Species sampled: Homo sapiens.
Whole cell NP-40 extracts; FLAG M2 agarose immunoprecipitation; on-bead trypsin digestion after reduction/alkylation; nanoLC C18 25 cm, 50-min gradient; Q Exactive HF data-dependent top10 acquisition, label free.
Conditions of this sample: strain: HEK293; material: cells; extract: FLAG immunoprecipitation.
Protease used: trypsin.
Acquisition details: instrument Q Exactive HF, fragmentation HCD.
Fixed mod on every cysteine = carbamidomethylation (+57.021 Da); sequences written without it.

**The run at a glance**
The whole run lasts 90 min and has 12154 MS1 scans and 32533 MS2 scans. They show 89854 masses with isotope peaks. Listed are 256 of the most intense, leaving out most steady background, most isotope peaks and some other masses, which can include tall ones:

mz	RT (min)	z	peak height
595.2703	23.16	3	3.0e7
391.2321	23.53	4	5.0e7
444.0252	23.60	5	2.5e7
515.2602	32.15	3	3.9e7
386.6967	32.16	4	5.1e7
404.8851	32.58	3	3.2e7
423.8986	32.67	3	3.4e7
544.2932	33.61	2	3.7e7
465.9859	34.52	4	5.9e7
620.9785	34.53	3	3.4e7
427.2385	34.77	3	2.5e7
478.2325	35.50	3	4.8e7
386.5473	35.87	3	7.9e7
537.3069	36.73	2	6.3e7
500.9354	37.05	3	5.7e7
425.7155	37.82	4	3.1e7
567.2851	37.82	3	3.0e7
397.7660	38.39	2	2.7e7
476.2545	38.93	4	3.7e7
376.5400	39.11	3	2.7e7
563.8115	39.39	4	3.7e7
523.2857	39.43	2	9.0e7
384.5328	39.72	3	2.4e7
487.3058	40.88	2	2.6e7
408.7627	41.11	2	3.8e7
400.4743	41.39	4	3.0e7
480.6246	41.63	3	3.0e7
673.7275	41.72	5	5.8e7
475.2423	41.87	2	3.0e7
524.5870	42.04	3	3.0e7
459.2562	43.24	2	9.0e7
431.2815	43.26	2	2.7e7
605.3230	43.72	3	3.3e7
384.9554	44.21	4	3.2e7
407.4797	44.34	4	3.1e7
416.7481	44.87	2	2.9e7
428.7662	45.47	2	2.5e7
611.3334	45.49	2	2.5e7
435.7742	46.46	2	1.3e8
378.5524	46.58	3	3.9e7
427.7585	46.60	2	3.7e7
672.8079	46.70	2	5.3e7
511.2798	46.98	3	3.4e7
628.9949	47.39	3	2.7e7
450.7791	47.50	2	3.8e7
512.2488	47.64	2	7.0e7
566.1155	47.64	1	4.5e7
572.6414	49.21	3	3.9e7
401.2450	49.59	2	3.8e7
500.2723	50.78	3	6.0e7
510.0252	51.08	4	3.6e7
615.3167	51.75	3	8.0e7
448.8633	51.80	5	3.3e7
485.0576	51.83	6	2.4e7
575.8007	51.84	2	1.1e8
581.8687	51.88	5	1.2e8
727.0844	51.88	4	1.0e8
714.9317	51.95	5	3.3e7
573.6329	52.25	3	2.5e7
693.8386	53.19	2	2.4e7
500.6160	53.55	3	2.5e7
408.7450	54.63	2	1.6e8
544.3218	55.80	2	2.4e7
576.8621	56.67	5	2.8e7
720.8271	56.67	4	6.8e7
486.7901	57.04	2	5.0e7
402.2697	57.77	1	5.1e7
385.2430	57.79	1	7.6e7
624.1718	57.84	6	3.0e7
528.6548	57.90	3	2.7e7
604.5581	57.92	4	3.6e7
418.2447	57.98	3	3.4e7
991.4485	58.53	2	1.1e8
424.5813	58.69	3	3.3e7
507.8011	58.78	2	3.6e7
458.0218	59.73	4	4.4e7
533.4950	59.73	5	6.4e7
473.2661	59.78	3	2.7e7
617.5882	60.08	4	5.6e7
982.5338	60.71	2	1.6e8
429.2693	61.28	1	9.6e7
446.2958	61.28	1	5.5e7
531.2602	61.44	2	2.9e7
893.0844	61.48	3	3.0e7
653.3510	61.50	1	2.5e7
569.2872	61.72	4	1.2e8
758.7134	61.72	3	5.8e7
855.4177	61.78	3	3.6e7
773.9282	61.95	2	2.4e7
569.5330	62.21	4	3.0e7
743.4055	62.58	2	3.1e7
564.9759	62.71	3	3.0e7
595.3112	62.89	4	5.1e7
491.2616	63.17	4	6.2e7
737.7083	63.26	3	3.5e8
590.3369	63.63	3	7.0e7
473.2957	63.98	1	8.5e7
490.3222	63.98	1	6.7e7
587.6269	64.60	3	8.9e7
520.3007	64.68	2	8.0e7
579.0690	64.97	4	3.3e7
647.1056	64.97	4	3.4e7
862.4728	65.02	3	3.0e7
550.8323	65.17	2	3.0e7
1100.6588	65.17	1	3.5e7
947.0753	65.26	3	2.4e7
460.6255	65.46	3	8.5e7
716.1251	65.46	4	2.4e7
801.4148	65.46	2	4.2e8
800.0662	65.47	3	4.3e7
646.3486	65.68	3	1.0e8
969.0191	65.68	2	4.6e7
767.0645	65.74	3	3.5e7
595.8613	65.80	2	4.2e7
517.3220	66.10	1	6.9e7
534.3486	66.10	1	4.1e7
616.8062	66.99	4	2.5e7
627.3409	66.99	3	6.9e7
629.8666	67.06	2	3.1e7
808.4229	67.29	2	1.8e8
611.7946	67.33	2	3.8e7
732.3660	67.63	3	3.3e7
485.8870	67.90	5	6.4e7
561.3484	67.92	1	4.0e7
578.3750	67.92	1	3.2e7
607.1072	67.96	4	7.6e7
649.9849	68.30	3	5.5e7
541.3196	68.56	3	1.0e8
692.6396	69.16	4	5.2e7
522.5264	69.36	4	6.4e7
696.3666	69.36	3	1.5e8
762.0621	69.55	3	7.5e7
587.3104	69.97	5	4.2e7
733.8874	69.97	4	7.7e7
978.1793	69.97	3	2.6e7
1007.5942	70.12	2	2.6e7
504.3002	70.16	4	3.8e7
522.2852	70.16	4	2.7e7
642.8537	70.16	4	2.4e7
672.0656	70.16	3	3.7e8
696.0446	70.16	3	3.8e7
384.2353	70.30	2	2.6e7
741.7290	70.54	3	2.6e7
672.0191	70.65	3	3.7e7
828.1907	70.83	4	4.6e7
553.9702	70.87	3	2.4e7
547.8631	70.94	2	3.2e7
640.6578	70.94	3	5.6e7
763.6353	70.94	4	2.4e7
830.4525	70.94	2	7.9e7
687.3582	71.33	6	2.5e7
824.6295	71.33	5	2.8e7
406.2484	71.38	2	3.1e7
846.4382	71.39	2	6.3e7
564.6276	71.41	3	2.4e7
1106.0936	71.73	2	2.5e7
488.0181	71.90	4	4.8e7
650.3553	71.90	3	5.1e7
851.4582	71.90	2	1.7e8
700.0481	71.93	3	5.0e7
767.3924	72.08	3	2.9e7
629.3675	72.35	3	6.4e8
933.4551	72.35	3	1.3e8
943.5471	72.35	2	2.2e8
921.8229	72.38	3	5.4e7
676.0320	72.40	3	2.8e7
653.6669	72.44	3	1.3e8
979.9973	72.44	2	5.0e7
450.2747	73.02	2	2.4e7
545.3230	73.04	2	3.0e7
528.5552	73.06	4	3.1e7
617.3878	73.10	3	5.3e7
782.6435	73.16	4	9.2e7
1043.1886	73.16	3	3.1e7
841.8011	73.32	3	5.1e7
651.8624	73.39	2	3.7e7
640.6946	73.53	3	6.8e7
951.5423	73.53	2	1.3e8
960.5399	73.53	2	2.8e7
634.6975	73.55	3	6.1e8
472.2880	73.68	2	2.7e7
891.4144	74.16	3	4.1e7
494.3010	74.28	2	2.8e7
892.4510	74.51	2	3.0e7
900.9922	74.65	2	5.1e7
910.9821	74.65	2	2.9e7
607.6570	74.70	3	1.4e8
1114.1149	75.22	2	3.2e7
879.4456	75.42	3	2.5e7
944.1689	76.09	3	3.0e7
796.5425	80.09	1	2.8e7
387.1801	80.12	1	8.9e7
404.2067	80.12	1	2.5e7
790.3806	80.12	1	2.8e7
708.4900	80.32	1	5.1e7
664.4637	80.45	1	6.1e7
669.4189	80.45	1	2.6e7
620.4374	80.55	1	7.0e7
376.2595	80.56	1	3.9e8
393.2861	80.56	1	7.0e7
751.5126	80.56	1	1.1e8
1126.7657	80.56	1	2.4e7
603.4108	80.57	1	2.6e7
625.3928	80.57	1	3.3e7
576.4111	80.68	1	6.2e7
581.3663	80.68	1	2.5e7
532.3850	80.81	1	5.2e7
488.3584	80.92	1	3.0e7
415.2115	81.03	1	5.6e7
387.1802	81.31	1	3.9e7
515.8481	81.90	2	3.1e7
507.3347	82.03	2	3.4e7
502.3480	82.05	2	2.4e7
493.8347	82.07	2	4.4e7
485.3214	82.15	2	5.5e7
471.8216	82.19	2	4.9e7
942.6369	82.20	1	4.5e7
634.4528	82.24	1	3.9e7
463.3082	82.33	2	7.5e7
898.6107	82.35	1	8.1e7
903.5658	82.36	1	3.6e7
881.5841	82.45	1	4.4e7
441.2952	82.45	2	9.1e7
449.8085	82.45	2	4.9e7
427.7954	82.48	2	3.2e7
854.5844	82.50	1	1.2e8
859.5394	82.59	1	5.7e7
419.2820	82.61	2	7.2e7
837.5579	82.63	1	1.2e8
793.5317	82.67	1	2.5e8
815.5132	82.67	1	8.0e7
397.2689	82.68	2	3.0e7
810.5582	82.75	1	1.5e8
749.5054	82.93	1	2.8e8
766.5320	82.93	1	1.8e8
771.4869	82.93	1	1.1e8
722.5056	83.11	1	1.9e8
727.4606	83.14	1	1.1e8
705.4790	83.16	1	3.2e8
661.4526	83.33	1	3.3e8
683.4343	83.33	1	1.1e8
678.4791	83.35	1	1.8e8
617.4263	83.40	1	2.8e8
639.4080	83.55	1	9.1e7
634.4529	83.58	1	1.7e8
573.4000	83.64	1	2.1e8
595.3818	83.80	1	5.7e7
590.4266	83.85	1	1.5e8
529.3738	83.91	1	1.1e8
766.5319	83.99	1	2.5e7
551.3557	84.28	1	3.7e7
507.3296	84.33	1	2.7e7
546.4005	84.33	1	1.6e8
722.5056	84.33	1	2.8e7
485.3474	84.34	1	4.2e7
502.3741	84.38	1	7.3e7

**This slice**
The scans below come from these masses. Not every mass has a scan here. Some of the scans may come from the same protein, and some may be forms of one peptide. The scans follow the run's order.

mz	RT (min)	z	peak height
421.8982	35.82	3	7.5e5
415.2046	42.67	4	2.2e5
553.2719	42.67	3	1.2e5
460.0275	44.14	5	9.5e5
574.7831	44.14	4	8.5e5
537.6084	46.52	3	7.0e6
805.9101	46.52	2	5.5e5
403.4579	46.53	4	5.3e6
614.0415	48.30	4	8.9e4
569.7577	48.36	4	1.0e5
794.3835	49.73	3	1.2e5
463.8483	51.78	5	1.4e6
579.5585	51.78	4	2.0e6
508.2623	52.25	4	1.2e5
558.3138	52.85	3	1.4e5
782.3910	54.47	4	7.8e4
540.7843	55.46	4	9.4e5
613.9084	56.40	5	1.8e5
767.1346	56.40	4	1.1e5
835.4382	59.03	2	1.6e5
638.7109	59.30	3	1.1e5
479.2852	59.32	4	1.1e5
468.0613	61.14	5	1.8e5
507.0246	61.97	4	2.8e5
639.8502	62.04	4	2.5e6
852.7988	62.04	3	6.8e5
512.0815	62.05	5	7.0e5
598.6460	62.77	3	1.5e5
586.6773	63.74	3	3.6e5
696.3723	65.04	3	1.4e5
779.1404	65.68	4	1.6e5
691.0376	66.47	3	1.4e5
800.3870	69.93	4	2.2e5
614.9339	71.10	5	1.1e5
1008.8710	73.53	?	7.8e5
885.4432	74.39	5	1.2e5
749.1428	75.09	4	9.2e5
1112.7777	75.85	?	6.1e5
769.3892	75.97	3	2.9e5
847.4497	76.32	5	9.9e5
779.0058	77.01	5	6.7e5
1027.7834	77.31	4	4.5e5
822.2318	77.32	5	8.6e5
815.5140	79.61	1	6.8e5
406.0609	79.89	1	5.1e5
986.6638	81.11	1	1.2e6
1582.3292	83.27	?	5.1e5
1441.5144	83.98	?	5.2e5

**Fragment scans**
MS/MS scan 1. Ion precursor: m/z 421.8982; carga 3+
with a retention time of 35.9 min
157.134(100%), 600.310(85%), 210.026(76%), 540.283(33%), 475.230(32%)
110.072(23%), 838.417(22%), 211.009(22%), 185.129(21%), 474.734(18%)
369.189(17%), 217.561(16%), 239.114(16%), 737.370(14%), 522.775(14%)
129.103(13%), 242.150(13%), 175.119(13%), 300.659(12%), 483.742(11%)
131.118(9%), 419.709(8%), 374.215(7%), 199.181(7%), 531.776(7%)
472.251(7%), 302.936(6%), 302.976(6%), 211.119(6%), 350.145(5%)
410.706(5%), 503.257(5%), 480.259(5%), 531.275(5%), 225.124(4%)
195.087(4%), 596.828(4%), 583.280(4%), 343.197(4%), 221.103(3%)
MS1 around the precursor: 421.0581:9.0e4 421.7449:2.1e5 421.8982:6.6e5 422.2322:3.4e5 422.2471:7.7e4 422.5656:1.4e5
Best hit: ALLQTHPEAQR, confident
Matched peaks: a2 157.134 | y5 600.310 | y9++ 540.283 | y8-NH3++ 475.230 | H immonium 110.072 | y7 838.417 | b2 185.129 | y8-H2O++ 474.734 | y6++ 369.189 | internal TH 239.114 | y6 737.370 | internal LQ 242.150 | y1 175.119 | y5++ 300.659 | y8++ 483.742 | y7++ 419.709 | y3 374.215 | y9-NH3++ 531.776 | b9-H2O++ 472.251 | internal TH-CO 211.119 | y7-H2O++ 410.706 | y4 503.257 | internal LQTH 480.259 | y9-H2O++ 531.275 | y10++ 596.828 | y5-NH3 583.280 | internal LQT 343.197 | internal TH-H2O 221.103

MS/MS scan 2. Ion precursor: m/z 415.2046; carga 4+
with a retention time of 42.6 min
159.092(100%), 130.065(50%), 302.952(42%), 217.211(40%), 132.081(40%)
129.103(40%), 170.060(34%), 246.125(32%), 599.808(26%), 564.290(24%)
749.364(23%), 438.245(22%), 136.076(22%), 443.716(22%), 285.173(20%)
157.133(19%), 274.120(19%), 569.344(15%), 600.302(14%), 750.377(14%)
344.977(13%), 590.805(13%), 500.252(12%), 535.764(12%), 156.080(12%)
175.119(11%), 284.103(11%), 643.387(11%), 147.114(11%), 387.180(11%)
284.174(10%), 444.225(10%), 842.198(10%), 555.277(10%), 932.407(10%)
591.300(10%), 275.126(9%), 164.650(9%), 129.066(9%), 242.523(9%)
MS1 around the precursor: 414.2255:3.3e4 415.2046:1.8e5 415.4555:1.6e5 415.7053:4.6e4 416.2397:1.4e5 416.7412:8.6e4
Best hit: WSWAGALHHSSPGHK, confident
Matched peaks: W immonium 159.092 | y1-H2O 129.103 | a2 246.125 | y12++ 599.808 | y11++ 564.290 | y7 749.364 | y4 438.245 | y8++ 443.716 | b2 274.120 | y12-H2O++ 590.805 | y9++ 500.252 | y1 147.114 | y2 284.174 | y11-H2O++ 555.277 | y12-NH3++ 591.300 | internal HH 275.126 | internal AG 129.066

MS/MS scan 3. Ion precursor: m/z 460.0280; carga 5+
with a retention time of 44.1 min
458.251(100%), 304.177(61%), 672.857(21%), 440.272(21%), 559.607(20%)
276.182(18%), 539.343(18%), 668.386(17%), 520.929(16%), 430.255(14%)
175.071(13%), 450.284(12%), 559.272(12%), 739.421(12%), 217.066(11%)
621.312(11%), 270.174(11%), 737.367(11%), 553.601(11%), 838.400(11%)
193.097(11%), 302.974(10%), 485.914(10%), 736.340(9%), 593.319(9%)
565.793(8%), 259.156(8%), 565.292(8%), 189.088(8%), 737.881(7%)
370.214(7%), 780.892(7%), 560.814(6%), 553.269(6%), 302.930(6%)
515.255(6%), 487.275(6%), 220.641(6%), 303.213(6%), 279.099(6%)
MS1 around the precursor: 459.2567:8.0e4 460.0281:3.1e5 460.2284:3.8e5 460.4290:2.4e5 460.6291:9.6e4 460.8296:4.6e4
Best hit: RFPGYDSESKEFNAEVHRK, confident
Matched peaks: b4 458.251 | b2 304.177 | y11++ 672.857 | y3 440.272 | y14+++ iso1 559.607 | a2 276.182 | y4 539.343 | y5 668.386 | y13+++ 520.929 | a4 430.255 | y14+++ 559.272 | y6 739.421 | b5 621.312 | y4++ 270.174 | y12++ 737.367 | y14++ 838.400 | b6 736.340 | a5 593.319 | y9++ iso1 565.793 | y9++ 565.292 | y6++ 370.214 | y13++ 780.892 | y3++ 220.641 | y2 303.213 | internal YD 279.099

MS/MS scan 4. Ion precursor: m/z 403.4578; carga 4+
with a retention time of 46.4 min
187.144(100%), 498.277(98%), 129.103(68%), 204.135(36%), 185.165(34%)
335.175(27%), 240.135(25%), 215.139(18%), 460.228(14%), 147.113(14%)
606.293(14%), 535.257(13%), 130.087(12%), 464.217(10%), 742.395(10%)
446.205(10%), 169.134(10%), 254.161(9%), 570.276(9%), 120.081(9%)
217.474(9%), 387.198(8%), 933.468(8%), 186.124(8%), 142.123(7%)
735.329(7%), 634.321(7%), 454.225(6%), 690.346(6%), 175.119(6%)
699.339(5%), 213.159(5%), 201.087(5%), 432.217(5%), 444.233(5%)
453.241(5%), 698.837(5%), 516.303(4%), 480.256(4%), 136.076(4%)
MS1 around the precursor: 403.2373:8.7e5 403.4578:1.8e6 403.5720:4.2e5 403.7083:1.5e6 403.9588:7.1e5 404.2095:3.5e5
Best hit: TIEKFEKEAAEMGK, confident
Matched peaks: a2 187.144 | y1-H2O 129.103 | y2 204.135 | y3 335.175 | b2 215.139 | y1 147.113 | y6 606.293 | y5 535.257 | y1-NH3 130.087 | y4 464.217 | y4-H2O 446.205 | y10++ 570.276 | F immonium 120.081 | y2-H2O 186.124 | y7 735.329 | y11++ 634.321 | y12++ iso1 699.339 | internal EA 201.087 | y8++ 432.217 | y12++ 698.837

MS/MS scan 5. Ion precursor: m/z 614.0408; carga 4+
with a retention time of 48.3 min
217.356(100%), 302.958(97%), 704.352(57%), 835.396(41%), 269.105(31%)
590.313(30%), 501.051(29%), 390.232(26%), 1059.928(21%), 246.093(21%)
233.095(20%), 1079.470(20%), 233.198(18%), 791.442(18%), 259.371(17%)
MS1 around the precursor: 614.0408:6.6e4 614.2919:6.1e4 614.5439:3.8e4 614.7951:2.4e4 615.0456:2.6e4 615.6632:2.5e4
Best hit: HMIYEESGNKSTAGIMNAEAATK, possible
Matched peaks: y7 704.352 | y8 835.396 | b2 269.105 | y6 590.313 | y4 390.232

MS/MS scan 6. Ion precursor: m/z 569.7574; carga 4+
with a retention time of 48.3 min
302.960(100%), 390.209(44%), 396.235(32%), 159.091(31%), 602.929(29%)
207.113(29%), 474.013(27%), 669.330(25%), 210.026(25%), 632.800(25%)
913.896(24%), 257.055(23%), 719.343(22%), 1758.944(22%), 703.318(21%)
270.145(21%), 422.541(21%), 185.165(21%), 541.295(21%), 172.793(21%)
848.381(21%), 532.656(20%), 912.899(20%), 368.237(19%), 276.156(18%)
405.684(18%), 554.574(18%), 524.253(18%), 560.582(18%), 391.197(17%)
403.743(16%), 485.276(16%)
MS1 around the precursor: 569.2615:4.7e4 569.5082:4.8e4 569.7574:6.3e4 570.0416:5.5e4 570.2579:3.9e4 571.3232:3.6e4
Best hit: SSLYEQMGDHKMAMDGYRR picked at isotope +1, possible
Matched peaks: y10++ 632.800 | b3-H2O 270.145 | y14++ 848.381 | y15++ 912.899 | y4++ 276.156

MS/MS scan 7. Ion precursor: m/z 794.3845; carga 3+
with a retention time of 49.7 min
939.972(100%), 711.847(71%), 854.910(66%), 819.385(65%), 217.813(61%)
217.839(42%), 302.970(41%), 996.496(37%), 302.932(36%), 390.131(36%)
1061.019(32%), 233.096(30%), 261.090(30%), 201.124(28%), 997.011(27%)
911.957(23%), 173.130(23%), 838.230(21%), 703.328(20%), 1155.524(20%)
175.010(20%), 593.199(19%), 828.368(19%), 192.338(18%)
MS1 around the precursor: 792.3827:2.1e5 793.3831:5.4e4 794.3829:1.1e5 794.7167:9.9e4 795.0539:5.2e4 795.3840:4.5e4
Best hit: MEELGLASQPPEGRPCQPQTR, probable
Matched peaks: y17++ 939.972 | y12++ 711.847 | y15++ 854.910 | y14++ 819.385 | y18++ 996.496 | b3 390.131 | y19++ 1061.019 | a2 233.096 | b2 261.090 | y12-NH3++ 703.328

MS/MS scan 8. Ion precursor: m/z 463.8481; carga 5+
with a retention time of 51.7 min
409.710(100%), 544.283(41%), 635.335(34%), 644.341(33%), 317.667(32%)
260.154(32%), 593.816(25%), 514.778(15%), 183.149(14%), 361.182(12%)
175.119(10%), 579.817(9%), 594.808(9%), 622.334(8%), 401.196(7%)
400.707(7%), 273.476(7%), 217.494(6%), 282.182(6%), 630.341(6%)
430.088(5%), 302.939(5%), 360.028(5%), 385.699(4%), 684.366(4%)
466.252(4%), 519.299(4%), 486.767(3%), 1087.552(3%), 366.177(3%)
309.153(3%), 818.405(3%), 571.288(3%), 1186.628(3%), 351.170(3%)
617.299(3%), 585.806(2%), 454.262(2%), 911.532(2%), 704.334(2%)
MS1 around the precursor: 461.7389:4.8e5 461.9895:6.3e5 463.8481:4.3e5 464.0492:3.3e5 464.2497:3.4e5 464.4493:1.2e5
Best hit: SGMKIGRIEDVTPIPSDSTRR, confident
Matched peaks: y7++ 409.710 | b10++ 544.283 | b12-H2O++ 635.335 | b12++ 644.341 | y5++ 317.667 | y4++ 260.154 | b11++ 593.816 | y9++ 514.778 | y6++ 361.182 | y1 175.119 | y7-NH3++ 401.196 | y7-H2O++ 400.707 | y7+++ 273.476 | y8++ 466.252 | y4 519.299 | b9++ 486.767 | b10 1087.552 | y5-NH3++ 309.153 | y7 818.405 | b11 1186.628 | y5-NH3 617.299 | y6-NH3 704.334

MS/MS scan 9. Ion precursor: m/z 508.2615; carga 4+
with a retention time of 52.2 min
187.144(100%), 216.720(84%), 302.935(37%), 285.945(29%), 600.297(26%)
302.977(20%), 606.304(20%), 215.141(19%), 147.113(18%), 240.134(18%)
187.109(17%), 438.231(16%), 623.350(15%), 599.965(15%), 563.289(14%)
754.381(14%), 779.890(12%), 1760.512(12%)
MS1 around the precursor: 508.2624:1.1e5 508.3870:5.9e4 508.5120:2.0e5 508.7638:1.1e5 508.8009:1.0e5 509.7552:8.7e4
Against scan 4, this peptide measures about 419.21 Da heavier. Shared peaks include that scan's b2 and y1. Moved by the same mass, divided by the ion's charge: that scan's y2 to 623.350 (y6 here), y3 to 754.381 (y7 here), y10++ to 779.890 (y14++ here).
Best hit: TIEKFEKEAAEMGKGSFK, probable
Matched peaks: a2 187.144 | b2 215.141 | y1 147.113 | y4 438.231 | y6 623.350 | y7 754.381 | y14++ 779.890

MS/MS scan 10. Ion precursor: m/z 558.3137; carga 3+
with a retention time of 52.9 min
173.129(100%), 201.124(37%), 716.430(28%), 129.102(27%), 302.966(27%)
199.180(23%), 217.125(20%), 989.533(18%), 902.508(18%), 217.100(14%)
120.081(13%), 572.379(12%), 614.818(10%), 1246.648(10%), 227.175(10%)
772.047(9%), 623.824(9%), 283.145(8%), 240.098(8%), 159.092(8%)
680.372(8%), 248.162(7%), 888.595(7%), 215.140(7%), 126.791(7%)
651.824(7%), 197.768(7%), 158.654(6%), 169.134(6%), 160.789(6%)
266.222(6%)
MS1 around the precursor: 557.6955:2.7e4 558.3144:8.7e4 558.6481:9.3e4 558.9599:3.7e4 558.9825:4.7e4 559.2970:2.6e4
Best hit: TVIIEQSWGSPKVTK, confident
Matched peaks: a2 173.129 | b2 201.124 | y7 716.430 | y1-H2O 129.102 | internal II-CO 199.180 | y9 989.533 | y8 902.508 | y5 572.379 | y11-H2O++ 614.818 | y11 1246.648 | internal II 227.175 | y11++ 623.824 | W immonium 159.092 | y12++ 680.372 | y2 248.162

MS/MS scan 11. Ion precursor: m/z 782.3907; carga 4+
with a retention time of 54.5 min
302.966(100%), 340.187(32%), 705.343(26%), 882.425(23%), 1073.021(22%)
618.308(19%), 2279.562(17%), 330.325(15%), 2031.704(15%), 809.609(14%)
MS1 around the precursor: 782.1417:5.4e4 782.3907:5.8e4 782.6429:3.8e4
Best hit: QLPLEPESPSGQVGPRPAPPQEESPSSEAK picked at isotope +1, possible
Matched peaks: internal PLE 340.187 | y7 705.343 | y17++ 882.425 | y6 618.308

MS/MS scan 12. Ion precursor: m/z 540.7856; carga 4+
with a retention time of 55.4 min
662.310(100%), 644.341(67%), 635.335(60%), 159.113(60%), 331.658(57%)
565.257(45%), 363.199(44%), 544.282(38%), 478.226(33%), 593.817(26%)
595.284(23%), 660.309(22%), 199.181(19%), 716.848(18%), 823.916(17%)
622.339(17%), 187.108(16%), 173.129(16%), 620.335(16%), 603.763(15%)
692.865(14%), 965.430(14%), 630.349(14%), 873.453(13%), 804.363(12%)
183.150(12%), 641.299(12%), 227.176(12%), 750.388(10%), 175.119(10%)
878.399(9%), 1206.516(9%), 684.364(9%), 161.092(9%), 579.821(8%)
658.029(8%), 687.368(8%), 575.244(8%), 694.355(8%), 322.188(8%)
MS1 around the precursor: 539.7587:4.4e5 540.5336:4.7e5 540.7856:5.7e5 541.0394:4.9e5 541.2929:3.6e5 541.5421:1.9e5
Best hit: SGMKIGRIEDVTPIPSDSTR picked at isotope +1, probable
Matched peaks: y6 662.310 | b12++ 644.341 | b12-H2O++ 635.335 | y6++ 331.658 | y5 565.257 | y3 363.199 | b10++ 544.282 | y4 478.226 | b11++ 593.817 | b13++ 692.865 | y1 175.119

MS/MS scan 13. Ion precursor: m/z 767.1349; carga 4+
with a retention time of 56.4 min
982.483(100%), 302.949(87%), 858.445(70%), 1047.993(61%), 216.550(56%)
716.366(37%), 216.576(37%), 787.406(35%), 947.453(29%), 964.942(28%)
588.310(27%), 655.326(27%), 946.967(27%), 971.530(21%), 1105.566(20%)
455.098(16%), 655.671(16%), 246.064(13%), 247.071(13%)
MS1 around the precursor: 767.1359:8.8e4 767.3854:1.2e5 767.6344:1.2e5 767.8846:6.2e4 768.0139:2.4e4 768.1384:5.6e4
Best hit: VTGGMKVKADRDESSPYAAMLAAQDVAQR, probable
Matched peaks: b19++ 982.483 | y8 858.445 | b20++ 1047.993 | y6 716.366 | y7 787.406 | y5 588.310 | b19+++ 655.326 | b18++ 946.967 | y9 971.530

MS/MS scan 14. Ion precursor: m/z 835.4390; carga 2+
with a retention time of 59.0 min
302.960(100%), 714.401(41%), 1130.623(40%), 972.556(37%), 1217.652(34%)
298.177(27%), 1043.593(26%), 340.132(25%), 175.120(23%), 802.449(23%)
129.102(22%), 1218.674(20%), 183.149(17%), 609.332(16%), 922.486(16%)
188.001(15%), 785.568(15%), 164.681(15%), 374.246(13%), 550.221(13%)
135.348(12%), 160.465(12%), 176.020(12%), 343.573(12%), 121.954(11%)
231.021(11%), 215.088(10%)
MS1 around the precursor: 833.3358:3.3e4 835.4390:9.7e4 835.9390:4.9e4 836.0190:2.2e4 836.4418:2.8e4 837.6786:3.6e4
Best hit: (pyro)-QMPLSSAGLQNSVAKR, confident
Matched peaks: y14++ 714.401 | y11 1130.623 | y9 972.556 | y12 1217.652 | internal PLS 298.177 | y10 1043.593 | b3 340.132 | y1 175.120 | y7 802.449 | y12++ 609.332 | y3 374.246 | a2 215.088

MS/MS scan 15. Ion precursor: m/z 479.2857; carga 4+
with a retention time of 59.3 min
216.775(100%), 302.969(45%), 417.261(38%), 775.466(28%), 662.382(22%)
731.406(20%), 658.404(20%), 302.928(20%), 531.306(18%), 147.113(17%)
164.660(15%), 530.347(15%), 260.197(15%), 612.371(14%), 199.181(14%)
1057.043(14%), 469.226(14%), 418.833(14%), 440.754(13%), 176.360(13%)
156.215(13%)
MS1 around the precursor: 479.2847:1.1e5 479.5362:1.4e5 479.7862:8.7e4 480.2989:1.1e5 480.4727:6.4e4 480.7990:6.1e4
Best hit: RLFIQKEEQLQQILK, probable
Matched peaks: b3 417.261 | b5 658.404 | y1 147.113 | b4 530.347 | y2 260.197 | y5-NH3 612.371

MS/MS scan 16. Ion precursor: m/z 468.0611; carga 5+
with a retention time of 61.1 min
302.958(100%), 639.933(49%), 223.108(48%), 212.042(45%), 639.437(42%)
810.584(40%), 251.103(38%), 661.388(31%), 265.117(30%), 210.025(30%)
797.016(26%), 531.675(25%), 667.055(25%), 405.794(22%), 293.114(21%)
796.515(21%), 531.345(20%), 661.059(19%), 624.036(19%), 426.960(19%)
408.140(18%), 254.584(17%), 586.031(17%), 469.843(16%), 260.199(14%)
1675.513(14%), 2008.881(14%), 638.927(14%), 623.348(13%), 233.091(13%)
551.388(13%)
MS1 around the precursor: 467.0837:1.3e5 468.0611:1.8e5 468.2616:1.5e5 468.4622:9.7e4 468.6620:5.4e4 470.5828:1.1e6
Best hit: SSYEDYADKPLEKPLKLVLK, probable
Matched peaks: y11++ iso1 639.933 | y11++ 639.437 | y7 810.584 | y14++ iso1 797.016 | y14+++ iso1 531.675 | y17+++ 667.055 | y7++ 405.794 | y14++ 796.515 | y14+++ 531.345 | y16+++ 624.036 | internal YED 408.140 | y8++ 469.843 | y2 260.199

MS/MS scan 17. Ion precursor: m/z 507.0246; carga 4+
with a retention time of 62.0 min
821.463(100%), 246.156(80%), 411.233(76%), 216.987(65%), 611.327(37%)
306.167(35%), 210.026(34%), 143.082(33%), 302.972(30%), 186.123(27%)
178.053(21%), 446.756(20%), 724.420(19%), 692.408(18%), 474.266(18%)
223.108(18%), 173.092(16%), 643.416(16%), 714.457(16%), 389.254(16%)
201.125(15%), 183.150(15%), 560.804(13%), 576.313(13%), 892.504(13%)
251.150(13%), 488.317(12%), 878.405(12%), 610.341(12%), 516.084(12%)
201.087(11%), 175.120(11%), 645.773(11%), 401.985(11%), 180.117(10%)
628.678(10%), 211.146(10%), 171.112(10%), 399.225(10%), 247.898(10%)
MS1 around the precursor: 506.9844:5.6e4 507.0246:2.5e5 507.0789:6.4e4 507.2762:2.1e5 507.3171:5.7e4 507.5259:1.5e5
Best hit: AAESYGKVVDLAPLHLDAR, confident
Matched peaks: y7 821.463 | y2 246.156 | y7++ 411.233 | y5 611.327 | y5++ 306.167 | b2 143.082 | internal GK 186.123 | y8++ 446.756 | y6 724.420 | y4 474.266 | internal AE-CO 173.092 | internal PL-CO 183.150 | y10++ 560.804 | internal PLHLD 576.313 | y8 892.504 | internal LH 251.150 | y11++ 610.341 | internal AE 201.087 | y1 175.120 | internal PL 211.146 | internal VDLA 399.225

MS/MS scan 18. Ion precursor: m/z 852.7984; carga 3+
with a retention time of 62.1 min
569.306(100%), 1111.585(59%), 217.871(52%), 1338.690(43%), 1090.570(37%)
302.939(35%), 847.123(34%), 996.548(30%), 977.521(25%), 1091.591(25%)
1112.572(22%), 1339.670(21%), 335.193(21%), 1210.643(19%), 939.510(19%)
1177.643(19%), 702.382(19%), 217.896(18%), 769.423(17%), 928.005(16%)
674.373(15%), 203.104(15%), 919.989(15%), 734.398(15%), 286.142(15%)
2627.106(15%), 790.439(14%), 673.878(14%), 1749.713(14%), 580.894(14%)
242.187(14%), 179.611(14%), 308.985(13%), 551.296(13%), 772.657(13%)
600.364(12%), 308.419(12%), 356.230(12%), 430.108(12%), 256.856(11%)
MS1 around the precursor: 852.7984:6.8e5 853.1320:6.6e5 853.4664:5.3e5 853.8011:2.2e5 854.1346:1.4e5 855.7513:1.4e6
Best hit: TTTGNKVFGALKGAVDGGLSIPHSTK, probable
Matched peaks: y5 569.306 | y11 1111.585 | y14 1338.690 | b11 1090.570 | prec-NH3+++ 847.123 | y10 996.548 | b10 977.521 | y3 335.193 | y12 1210.643 | y9 939.510 | y24++ 1177.643 | b7 702.382 | y7 769.423 | y19++ 928.005 | b2 203.104 | b3-H2O 286.142 | y16++ 790.439 | b14++ 673.878 | internal LK 242.187 | y5-H2O 551.296 | internal KGAV 356.230

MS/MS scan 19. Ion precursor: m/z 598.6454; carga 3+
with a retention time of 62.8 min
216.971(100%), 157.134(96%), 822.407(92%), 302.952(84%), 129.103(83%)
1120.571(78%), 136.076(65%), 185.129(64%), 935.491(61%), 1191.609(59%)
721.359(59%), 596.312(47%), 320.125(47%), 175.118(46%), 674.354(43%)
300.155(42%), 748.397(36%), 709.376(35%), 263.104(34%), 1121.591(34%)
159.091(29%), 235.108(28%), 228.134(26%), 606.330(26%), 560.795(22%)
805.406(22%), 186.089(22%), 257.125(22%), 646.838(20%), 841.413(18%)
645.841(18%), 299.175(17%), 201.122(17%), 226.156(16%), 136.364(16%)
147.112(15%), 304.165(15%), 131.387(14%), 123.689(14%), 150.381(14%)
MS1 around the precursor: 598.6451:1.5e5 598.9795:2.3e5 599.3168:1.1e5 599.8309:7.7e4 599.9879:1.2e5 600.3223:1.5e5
Best hit: LADFGVAGQLTDTMAKR, confident
Matched peaks: a2 157.134 | y7 822.407 | y10 1120.571 | b2 185.129 | y8 935.491 | y11 1191.609 | y6 721.359 | y11++ 596.312 | internal DFG 320.125 | y1 175.118 | b7 674.354 | b3 300.155 | internal DF 263.104 | internal DF-CO 235.108 | internal GVA 228.134 | y5 606.330 | y10++ 560.795 | y15++ 805.406 | internal AGQ 257.125 | b9-H2O 841.413 | y12++ 645.841 | internal FGV 304.165

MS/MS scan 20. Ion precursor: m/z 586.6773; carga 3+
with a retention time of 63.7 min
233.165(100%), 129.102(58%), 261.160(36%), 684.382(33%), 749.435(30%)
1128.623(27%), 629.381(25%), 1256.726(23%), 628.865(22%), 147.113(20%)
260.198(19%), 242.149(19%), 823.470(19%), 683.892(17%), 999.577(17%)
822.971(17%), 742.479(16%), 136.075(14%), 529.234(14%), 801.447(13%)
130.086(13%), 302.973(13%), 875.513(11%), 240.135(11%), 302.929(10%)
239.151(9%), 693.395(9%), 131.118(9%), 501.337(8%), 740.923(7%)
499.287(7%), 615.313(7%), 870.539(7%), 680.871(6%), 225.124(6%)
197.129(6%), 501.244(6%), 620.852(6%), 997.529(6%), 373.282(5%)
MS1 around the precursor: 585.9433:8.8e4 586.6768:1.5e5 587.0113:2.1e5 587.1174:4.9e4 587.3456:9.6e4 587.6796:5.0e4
Relative to scan 15, this peptide measures about 156.10 Da lighter. The peaks in common include scan 15's y1 and y2. Shifted by that mass: that scan's b3 to 261.160 (b2 here).
Best hit: LFIQKEEQLQQILK, confident
Matched peaks: a2 233.165 | y1-H2O 129.102 | b2 261.160 | y12++ 749.435 | y9 1128.623 | y10 1256.726 | y10++ 628.865 | y1 147.113 | y2 260.198 | internal IQ 242.149 | y13++ iso1 823.470 | y11-H2O++ 683.892 | y8 999.577 | y13++ 822.971 | y6 742.479 | y1-NH3 130.086 | y4 501.337 | internal IQKE 499.287 | y7 870.539 | y3 373.282

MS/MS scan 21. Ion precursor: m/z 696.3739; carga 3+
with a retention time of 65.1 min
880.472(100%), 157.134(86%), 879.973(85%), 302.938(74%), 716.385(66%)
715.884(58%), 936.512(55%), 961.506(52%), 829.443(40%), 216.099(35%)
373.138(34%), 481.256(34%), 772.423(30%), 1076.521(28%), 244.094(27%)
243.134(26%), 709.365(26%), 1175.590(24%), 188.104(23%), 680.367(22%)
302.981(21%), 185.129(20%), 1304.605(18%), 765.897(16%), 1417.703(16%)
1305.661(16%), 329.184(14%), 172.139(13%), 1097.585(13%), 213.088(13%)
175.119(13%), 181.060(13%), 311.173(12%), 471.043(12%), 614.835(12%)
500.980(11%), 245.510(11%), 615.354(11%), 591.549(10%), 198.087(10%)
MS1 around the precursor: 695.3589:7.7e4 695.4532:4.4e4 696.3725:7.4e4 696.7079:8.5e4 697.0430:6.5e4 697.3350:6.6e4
Best hit: NTLTNIAMRPGLEGYALPR, probable
Matched peaks: y16++ iso1 880.472 | y16++ 879.973 | y13++ iso1 716.385 | y13++ 715.884 | y17++ 936.512 | y15++ 829.443 | b2 216.099 | y14++ 772.423 | a2 188.104 | y12++ 680.367 | b3 329.184 | y1 175.119 | b3-H2O 311.173 | y11++ 614.835 | b2-H2O 198.087

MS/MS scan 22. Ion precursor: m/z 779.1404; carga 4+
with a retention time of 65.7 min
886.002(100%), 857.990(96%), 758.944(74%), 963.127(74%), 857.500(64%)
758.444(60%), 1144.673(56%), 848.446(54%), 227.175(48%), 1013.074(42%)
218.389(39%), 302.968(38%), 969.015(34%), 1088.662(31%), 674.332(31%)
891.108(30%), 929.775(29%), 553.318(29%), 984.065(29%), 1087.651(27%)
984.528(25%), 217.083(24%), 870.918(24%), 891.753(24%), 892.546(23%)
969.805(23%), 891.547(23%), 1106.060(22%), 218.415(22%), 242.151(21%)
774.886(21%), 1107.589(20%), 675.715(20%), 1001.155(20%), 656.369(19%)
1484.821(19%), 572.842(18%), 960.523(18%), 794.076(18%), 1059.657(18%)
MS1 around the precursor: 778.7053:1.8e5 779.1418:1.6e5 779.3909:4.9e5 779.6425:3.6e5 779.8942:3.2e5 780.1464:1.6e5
Best hit: LLTDSSTDALEKVSTSNEDFSLKDDALAK, possible
Matched peaks: y27+++ 963.127 | b2 227.175 | y25+++ 891.108 | y16++ 870.918 | prec-NH3++++ 774.886 | y10 1107.589 | y9 960.523

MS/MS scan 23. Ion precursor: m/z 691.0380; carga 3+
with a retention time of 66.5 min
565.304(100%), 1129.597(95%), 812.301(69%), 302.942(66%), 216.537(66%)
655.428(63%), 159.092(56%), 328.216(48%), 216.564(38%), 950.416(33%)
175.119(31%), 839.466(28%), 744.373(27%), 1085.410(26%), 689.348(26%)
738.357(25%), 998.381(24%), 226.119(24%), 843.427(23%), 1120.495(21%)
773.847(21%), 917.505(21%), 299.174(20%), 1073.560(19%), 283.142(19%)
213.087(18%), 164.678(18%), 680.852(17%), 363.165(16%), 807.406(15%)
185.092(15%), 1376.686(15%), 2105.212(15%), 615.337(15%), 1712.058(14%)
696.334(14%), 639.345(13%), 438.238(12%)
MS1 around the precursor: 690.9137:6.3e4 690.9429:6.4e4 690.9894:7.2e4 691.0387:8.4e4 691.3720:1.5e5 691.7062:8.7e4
Best hit: VGPQYQAVVPDFDPAKLAR, probable
Matched peaks: y10++ 565.304 | y10 1129.597 | y6 655.428 | y6++ 328.216 | y1 175.119 | b7 744.373 | b8 843.427 | y8 917.505 | internal QAV 299.174 | internal GPQ 283.142 | internal YQA 363.165

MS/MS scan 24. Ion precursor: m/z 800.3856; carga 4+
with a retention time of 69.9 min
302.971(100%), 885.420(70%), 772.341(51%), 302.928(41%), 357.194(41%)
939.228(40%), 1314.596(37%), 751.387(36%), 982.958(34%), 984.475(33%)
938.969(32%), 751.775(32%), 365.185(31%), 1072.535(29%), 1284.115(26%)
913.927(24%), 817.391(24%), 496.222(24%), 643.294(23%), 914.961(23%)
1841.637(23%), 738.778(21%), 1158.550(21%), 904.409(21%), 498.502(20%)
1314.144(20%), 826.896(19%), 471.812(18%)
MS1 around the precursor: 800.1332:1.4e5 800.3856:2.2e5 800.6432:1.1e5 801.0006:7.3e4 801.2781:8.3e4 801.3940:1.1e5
Best hit: NVPMKPPDEAKVGDTLGDSSSSVLEFMSMK picked at isotope +2, possible; else N(deam)VPMKPPDEAKVGDTLGDSSSSVLEFMSMK picked at isotope +1, unlikely
Matched peaks for the leading candidate: y7 885.420 | y6 772.341 | internal PMK 357.194 | y12-H2O 1314.596 | y3 365.185 | y4 496.222 | y5 643.294 | y10 1158.550

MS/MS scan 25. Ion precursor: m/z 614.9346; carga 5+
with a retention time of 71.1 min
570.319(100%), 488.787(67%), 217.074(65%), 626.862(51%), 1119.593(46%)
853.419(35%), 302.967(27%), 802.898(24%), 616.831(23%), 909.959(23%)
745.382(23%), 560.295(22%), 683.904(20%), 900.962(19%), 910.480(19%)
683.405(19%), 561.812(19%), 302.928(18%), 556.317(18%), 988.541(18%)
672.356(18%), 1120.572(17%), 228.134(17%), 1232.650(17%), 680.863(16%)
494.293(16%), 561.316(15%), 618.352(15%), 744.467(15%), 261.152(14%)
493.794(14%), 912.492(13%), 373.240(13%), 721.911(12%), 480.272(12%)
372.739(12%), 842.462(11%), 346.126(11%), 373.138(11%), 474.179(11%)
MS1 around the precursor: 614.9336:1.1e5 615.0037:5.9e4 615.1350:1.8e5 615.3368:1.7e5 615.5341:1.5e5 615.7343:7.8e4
Best hit: RKPAPAQLNYLLTDEQIMEDLRTLNK, probable
Matched peaks: b10++ 570.319 | b9++ 488.787 | b11++ 626.862 | y9 1119.593 | y14++ 853.419 | y13++ 802.898 | y10++ 616.831 | y15++ 909.959 | y12++ 745.382 | y9++ 560.295 | b12++ iso1 683.904 | y15-H2O++ 900.962 | b12++ 683.405 | b10-NH3++ 561.812 | y8 988.541 | y11-NH3++ 672.356 | internal LN 228.134 | y10 1232.650 | y11++ 680.863 | b10-H2O++ 561.316 | b11-NH3++ 618.352 | y6 744.467 | y2 261.152 | b9-NH3++ 480.272 | y6++ 372.739 | y7-NH3 842.462 | internal TDEQ 474.179

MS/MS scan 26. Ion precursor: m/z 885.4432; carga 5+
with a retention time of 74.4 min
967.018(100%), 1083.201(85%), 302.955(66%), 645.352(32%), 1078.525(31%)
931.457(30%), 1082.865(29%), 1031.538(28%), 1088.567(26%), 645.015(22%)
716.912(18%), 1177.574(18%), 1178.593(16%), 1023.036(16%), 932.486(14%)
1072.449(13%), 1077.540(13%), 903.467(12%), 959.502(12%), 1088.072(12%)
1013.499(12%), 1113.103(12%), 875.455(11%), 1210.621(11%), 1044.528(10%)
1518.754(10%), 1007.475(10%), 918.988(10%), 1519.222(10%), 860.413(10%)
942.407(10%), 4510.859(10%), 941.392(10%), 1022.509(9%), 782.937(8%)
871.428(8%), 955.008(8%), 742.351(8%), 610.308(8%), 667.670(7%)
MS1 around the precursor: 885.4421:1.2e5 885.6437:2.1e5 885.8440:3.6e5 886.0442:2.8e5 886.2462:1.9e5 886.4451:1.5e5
Best hit: IGYNPDTVAFVPISGWNGDNMLEPSANMPWFKGWKVTRK, probable
Matched peaks: y16++ 967.018 | y28+++ iso1 1083.201 | y16+++ iso1 645.352 | b10 1078.525 | b9 931.457 | y28+++ 1082.865 | y17++ 1031.538 | y18++ iso1 1088.567 | y16+++ 645.015 | y11++ 716.912 | b11 1177.574 | y17-NH3++ 1023.036 | y18++ 1088.072 | y20++ 1210.621 | y26++ 1518.754 | b8 860.413

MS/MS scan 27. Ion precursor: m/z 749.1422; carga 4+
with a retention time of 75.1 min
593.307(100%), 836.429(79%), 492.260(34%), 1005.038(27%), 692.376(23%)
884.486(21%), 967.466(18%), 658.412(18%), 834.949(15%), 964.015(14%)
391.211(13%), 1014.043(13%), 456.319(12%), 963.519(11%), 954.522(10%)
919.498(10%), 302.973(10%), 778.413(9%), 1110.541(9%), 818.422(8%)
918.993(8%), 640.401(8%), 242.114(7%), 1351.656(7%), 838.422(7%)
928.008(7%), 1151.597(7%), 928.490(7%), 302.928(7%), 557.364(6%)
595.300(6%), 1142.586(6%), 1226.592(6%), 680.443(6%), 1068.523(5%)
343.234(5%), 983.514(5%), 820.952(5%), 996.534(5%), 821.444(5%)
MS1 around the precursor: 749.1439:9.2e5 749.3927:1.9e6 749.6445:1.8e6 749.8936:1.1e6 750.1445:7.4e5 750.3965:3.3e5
Best hit: TLKLTTPTYGDLNHLVSATM(ox)SGVTTSLR, probable
Matched peaks: y16-H2O++ 836.429 | b19-H2O++ 1005.038 | b16++ 884.486 | b6 658.412 | b15++ 834.949 | b18++ iso1 964.015 | b19++ 1014.043 | b4 456.319 | b18++ 963.519 | b18-H2O++ 954.522 | b17-H2O++ iso1 919.498 | b14++ 778.413 | b17-H2O++ 918.993 | b6-H2O 640.401 | b17++ 928.008 | b5 557.364 | y12 1226.592 | b3 343.234

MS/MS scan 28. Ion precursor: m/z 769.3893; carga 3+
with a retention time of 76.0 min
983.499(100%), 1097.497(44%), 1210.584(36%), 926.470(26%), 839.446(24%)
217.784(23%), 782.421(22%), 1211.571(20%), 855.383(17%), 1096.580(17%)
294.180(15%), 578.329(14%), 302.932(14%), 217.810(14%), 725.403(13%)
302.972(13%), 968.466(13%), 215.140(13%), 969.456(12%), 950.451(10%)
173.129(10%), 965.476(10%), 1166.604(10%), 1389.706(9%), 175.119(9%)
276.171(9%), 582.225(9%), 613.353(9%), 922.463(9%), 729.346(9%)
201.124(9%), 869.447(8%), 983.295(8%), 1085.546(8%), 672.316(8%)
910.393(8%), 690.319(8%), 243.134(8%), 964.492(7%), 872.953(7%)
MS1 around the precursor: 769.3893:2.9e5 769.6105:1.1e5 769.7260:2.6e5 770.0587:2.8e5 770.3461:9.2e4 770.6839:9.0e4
Best hit: FGMDFKEIELIGSGGFGQVFK, confident
Matched peaks: y10 983.499 | b9 1097.497 | b10 1210.584 | y9 926.470 | y8 839.446 | y7 782.421 | b7 855.383 | y11 1096.580 | y2 294.180 | y5 578.329 | y6 725.403 | b8 968.466 | internal EI-CO 215.140 | b8-H2O 950.451 | y10-H2O 965.476 | y2-H2O 276.171 | internal EI 243.134

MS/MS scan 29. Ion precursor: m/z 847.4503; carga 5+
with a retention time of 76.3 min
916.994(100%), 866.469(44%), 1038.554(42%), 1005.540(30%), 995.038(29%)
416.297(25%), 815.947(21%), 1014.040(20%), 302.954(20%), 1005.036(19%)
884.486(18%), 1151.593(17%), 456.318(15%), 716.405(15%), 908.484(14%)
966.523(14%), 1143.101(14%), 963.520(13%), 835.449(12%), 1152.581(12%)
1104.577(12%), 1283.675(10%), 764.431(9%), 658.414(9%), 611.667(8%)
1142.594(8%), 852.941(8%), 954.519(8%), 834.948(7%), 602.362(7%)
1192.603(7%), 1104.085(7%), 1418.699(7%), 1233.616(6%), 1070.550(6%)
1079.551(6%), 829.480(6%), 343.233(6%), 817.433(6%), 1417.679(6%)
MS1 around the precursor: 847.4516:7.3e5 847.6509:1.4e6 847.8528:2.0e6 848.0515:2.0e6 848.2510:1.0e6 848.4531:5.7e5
Relative to scan 27, the neutral mass is about 1239.68 Da heavier. Shared peaks include that scan's b3, b4, b6, b15++, b16++, b18++ and b19++.
Best hit: TLKLTTPTYGDLNHLVSATMSGVTTSLRFP(ox)GQLNADLRK, probable
Matched peaks: y16++ 916.994 | y15++ 866.469 | y19++ 1038.554 | b19-NH3++ 1005.540 | y18++ 995.038 | y3 416.297 | y14++ 815.947 | b19++ 1014.040 | b19-H2O++ 1005.036 | b16++ 884.486 | b22++ 1151.593 | b4 456.318 | y6 716.405 | y16-NH3++ 908.484 | y17++ 966.523 | b22-H2O++ iso1 1143.101 | b18++ 963.520 | b15++ iso1 835.449 | b6 658.414 | y16+++ 611.667 | b22-H2O++ 1142.594 | b18-H2O++ 954.519 | b15++ 834.948 | y5 602.362 | y33+++ 1192.603 | y20++ 1104.085 | b20-H2O++ 1070.550 | b20++ 1079.551 | y7 829.480 | b3 343.233

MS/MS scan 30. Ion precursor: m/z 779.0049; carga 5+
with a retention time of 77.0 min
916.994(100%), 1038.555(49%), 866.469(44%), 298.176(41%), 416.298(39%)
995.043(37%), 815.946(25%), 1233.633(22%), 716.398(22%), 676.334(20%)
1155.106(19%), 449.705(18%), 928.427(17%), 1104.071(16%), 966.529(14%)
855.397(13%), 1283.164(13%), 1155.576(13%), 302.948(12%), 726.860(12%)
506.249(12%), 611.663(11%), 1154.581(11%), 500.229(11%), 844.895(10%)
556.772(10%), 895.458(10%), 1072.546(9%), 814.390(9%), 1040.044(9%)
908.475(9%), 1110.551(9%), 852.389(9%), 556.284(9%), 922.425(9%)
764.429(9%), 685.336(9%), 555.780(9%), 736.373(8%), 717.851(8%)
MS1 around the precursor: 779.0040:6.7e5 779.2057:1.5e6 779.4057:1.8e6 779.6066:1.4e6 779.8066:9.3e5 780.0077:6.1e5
Against scan 29, this peptide measures about 342.23 Da lighter. The peaks in common include scan 29's y14++, y15++, y16++, y16+++, y17++, y18++, y19++ and y20++.
Best hit: LTTPTYGDLNHLVSATMSGVTTSLRFP(ox)GQLNADLRK, probable
Matched peaks: y16++ 916.994 | y19++ 1038.555 | y15++ 866.469 | b3-H2O 298.176 | y3 416.298 | y18++ 995.043 | y14++ 815.946 | y23++ 1233.633 | y6 716.398 | y20++ 1104.071 | y17++ 966.529 | y24++ 1283.164 | y16+++ 611.663 | y16-NH3++ 908.475

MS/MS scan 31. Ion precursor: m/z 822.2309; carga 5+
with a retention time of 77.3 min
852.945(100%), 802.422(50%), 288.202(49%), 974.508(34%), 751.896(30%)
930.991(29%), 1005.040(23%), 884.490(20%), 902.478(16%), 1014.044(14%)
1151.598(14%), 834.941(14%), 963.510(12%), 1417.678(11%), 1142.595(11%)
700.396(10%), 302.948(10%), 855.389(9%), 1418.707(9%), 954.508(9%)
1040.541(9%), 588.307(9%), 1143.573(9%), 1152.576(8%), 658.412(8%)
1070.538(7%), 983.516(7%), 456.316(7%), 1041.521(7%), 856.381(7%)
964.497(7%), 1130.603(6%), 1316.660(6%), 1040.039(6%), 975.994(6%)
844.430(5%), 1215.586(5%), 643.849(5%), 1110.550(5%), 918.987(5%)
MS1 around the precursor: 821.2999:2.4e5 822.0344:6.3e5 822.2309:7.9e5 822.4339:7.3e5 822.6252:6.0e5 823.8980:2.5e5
Best hit: TLKLTTPTYGDLNHLVSATMSGVTTSLRFP(ox)GQLNADLR picked at isotope +2, probable
Matched peaks: y15++ 852.945 | y14++ 802.422 | y2 288.202 | y18++ 974.508 | y13++ 751.896 | y17++ 930.991 | b19-H2O++ 1005.040 | b16++ 884.490 | y16++ 902.478 | b19++ 1014.044 | b22++ 1151.598 | b15++ 834.941 | b18++ 963.510 | b22-H2O++ 1142.595 | b18-H2O++ 954.508 | y19++ iso1 1040.541 | y5 588.307 | b6 658.412 | b20-H2O++ 1070.538 | b4 456.316 | y19++ 1040.039 | y15-NH3++ 844.430 | b12-H2O++ 643.849 | b17-H2O++ 918.987

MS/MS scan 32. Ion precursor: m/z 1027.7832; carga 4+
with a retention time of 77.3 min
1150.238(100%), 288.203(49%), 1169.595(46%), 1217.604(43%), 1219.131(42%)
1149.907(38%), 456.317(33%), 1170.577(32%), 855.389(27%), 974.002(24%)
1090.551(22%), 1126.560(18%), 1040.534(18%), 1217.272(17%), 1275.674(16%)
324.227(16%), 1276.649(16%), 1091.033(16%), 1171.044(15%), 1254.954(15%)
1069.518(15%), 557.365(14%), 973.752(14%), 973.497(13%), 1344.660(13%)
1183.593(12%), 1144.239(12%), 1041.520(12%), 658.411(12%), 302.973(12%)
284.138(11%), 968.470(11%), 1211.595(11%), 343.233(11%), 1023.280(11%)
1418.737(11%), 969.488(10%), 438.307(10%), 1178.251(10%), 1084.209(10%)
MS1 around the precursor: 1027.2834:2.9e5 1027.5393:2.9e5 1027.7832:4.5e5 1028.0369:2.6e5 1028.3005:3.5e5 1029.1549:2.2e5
Best hit: TLKLTTPTYGDLNHLVSATM(ox)SGVTTSLRFPGQLNADLR picked at isotope +3, possible; else TLKLTTPTYGDLN(deam)HLVSATM(ox)SGVTTSLRFPGQLNADLR picked at isotope +2, unlikely; else TLKLTTPTYGDLNHLVSATMSGVTTSLRFP(ox)GQLNADLR picked at isotope +3, unlikely
Matched peaks for the leading candidate: y32+++ iso1 1150.238 | y2 288.203 | y22++ 1169.595 | y34+++ iso1 1217.604 | y23++ 1219.131 | y32+++ 1149.907 | b4 456.317 | y36++++ iso2 974.002 | y20++ 1090.551 | y34+++ 1217.272 | y24++ 1275.674 | y35+++ 1254.954 | b5 557.365 | y36++++ iso1 973.752 | y36++++ 973.497 | b26-H2O++ 1344.660 | y33+++ 1183.593 | b6 658.411 | b3 343.233 | b13 1418.737 | b4-H2O 438.307

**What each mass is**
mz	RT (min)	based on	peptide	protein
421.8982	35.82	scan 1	ALLQTHPEAQR	FLYWCH2
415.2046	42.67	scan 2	WSWAGALHHSSPGHK	MAP7D1
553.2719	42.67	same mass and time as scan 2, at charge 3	WSWAGALHHSSPGHK	MAP7D1
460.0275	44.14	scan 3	RFPGYDSESKEFNAEVHRK	RPL5
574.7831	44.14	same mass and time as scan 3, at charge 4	RFPGYDSESKEFNAEVHRK	RPL5
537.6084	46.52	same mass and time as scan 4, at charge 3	TIEKFEKEAAEMGK	EEF1A1 (or a close relative)
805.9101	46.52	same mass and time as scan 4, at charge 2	TIEKFEKEAAEMGK	EEF1A1 (or a close relative)
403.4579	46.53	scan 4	TIEKFEKEAAEMGK	EEF1A1 (or a close relative)
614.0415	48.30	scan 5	HMIYEESGNKSTAGIMNAEAATK (uncertain)	MAP7D3, if the peptide is right
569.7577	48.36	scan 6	SSLYEQMGDHKMAMDGYRR picked at isotope +1 (uncertain)	GTF3C3, if the peptide is right
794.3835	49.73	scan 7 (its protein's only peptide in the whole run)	MEELGLASQPPEGRPCQPQTR	RAI1 (rests on one peptide)
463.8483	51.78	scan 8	SGMKIGRIEDVTPIPSDSTRR	RPS14
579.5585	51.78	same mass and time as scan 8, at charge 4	SGMKIGRIEDVTPIPSDSTRR	RPS14
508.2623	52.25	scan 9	TIEKFEKEAAEMGKGSFK	EEF1A1 (or a close relative)
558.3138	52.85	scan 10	TVIIEQSWGSPKVTK	HSPD1
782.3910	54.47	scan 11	QLPLEPESPSGQVGPRPAPPQEESPSSEAK picked at isotope +1 (uncertain)	MAP7D1, if the peptide is right
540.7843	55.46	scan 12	SGMKIGRIEDVTPIPSDSTR picked at isotope +1	RPS14
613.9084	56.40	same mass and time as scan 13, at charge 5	VTGGMKVKADRDESSPYAAMLAAQDVAQR	RPS14
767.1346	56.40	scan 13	VTGGMKVKADRDESSPYAAMLAAQDVAQR	RPS14
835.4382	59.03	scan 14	(pyro)-QMPLSSAGLQNSVAKR	MAP7D3
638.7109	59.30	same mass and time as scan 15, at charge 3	RLFIQKEEQLQQILK	MNAT1
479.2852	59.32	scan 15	RLFIQKEEQLQQILK	MNAT1
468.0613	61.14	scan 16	SSYEDYADKPLEKPLKLVLK	BRD9
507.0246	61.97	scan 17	AAESYGKVVDLAPLHLDAR	GTF3C3
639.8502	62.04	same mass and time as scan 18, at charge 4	TTTGNKVFGALKGAVDGGLSIPHSTK	RPL5
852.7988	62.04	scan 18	TTTGNKVFGALKGAVDGGLSIPHSTK	RPL5
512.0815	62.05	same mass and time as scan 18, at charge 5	TTTGNKVFGALKGAVDGGLSIPHSTK	RPL5
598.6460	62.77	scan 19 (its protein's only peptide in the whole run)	LADFGVAGQLTDTMAKR	STK3 (or a close relative) (rests on one peptide)
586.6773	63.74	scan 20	LFIQKEEQLQQILK	MNAT1
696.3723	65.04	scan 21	NTLTNIAMRPGLEGYALPR	MCM5
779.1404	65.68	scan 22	LLTDSSTDALEKVSTSNEDFSLKDDALAK (uncertain)	SETX, if the peptide is right
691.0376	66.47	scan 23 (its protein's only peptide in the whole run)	VGPQYQAVVPDFDPAKLAR	RCOR1 (rests on one peptide)
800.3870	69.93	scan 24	NVPMKPPDEAKVGDTLGDSSSSVLEFMSMK picked at isotope +2 (only a guess)	BRD9, if the peptide is right
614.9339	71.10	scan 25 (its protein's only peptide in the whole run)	RKPAPAQLNYLLTDEQIMEDLRTLNK	SUDS3 (rests on one peptide)
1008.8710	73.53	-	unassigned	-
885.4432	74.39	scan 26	IGYNPDTVAFVPISGWNGDNMLEPSANMPWFKGWKVTRK	EEF1A1 (or a close relative)
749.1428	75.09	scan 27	TLKLTTPTYGDLNHLVSATM(ox)SGVTTSLR	TUBB6
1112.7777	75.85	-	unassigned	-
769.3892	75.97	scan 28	FGMDFKEIELIGSGGFGQVFK	EIF2AK2
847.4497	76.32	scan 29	TLKLTTPTYGDLNHLVSATMSGVTTSLRFP(ox)GQLNADLRK	TUBB6
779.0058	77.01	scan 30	LTTPTYGDLNHLVSATMSGVTTSLRFP(ox)GQLNADLRK	TUBB6
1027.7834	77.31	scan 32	TLKLTTPTYGDLNHLVSATM(ox)SGVTTSLRFPGQLNADLR picked at isotope +3 (modification uncertain)	TUBB6
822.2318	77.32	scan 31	TLKLTTPTYGDLNHLVSATMSGVTTSLRFP(ox)GQLNADLR picked at isotope +2	TUBB6
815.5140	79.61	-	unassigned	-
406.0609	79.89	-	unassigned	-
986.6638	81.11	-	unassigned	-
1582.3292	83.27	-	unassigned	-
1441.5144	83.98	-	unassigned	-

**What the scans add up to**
- Scans 3 and 18: 2 peptides of Large ribosomal subunit protein uL18 (RPL5, P46777). These scans cover residues 153-197 of its 297 residues.
- Scans 4, 9 and 26: 3 peptides of Elongation factor 1-alpha 1 (EEF1A1, P68104). These scans cover residues 38-55 and 181-219 of its 462 residues. Each could also come from a close relative.
- Scans 8, 12 and 13: 3 peptides of Small ribosomal subunit protein uS11 (RPS14, P62263). These scans cover residues 56-84 and 122-142 of its 151 residues.
- Scans 15 and 20: 2 peptides of CDK-activating kinase assembly factor MAT1 (MNAT1, P51948). These scans cover residues 162-176 of its 309 residues.
- Scans 27, 29, 30, 31 and 32: 4 peptides of Tubulin beta-6 chain (TUBB6, Q9BUF5). These scans cover residues 214-252 of its 446 residues.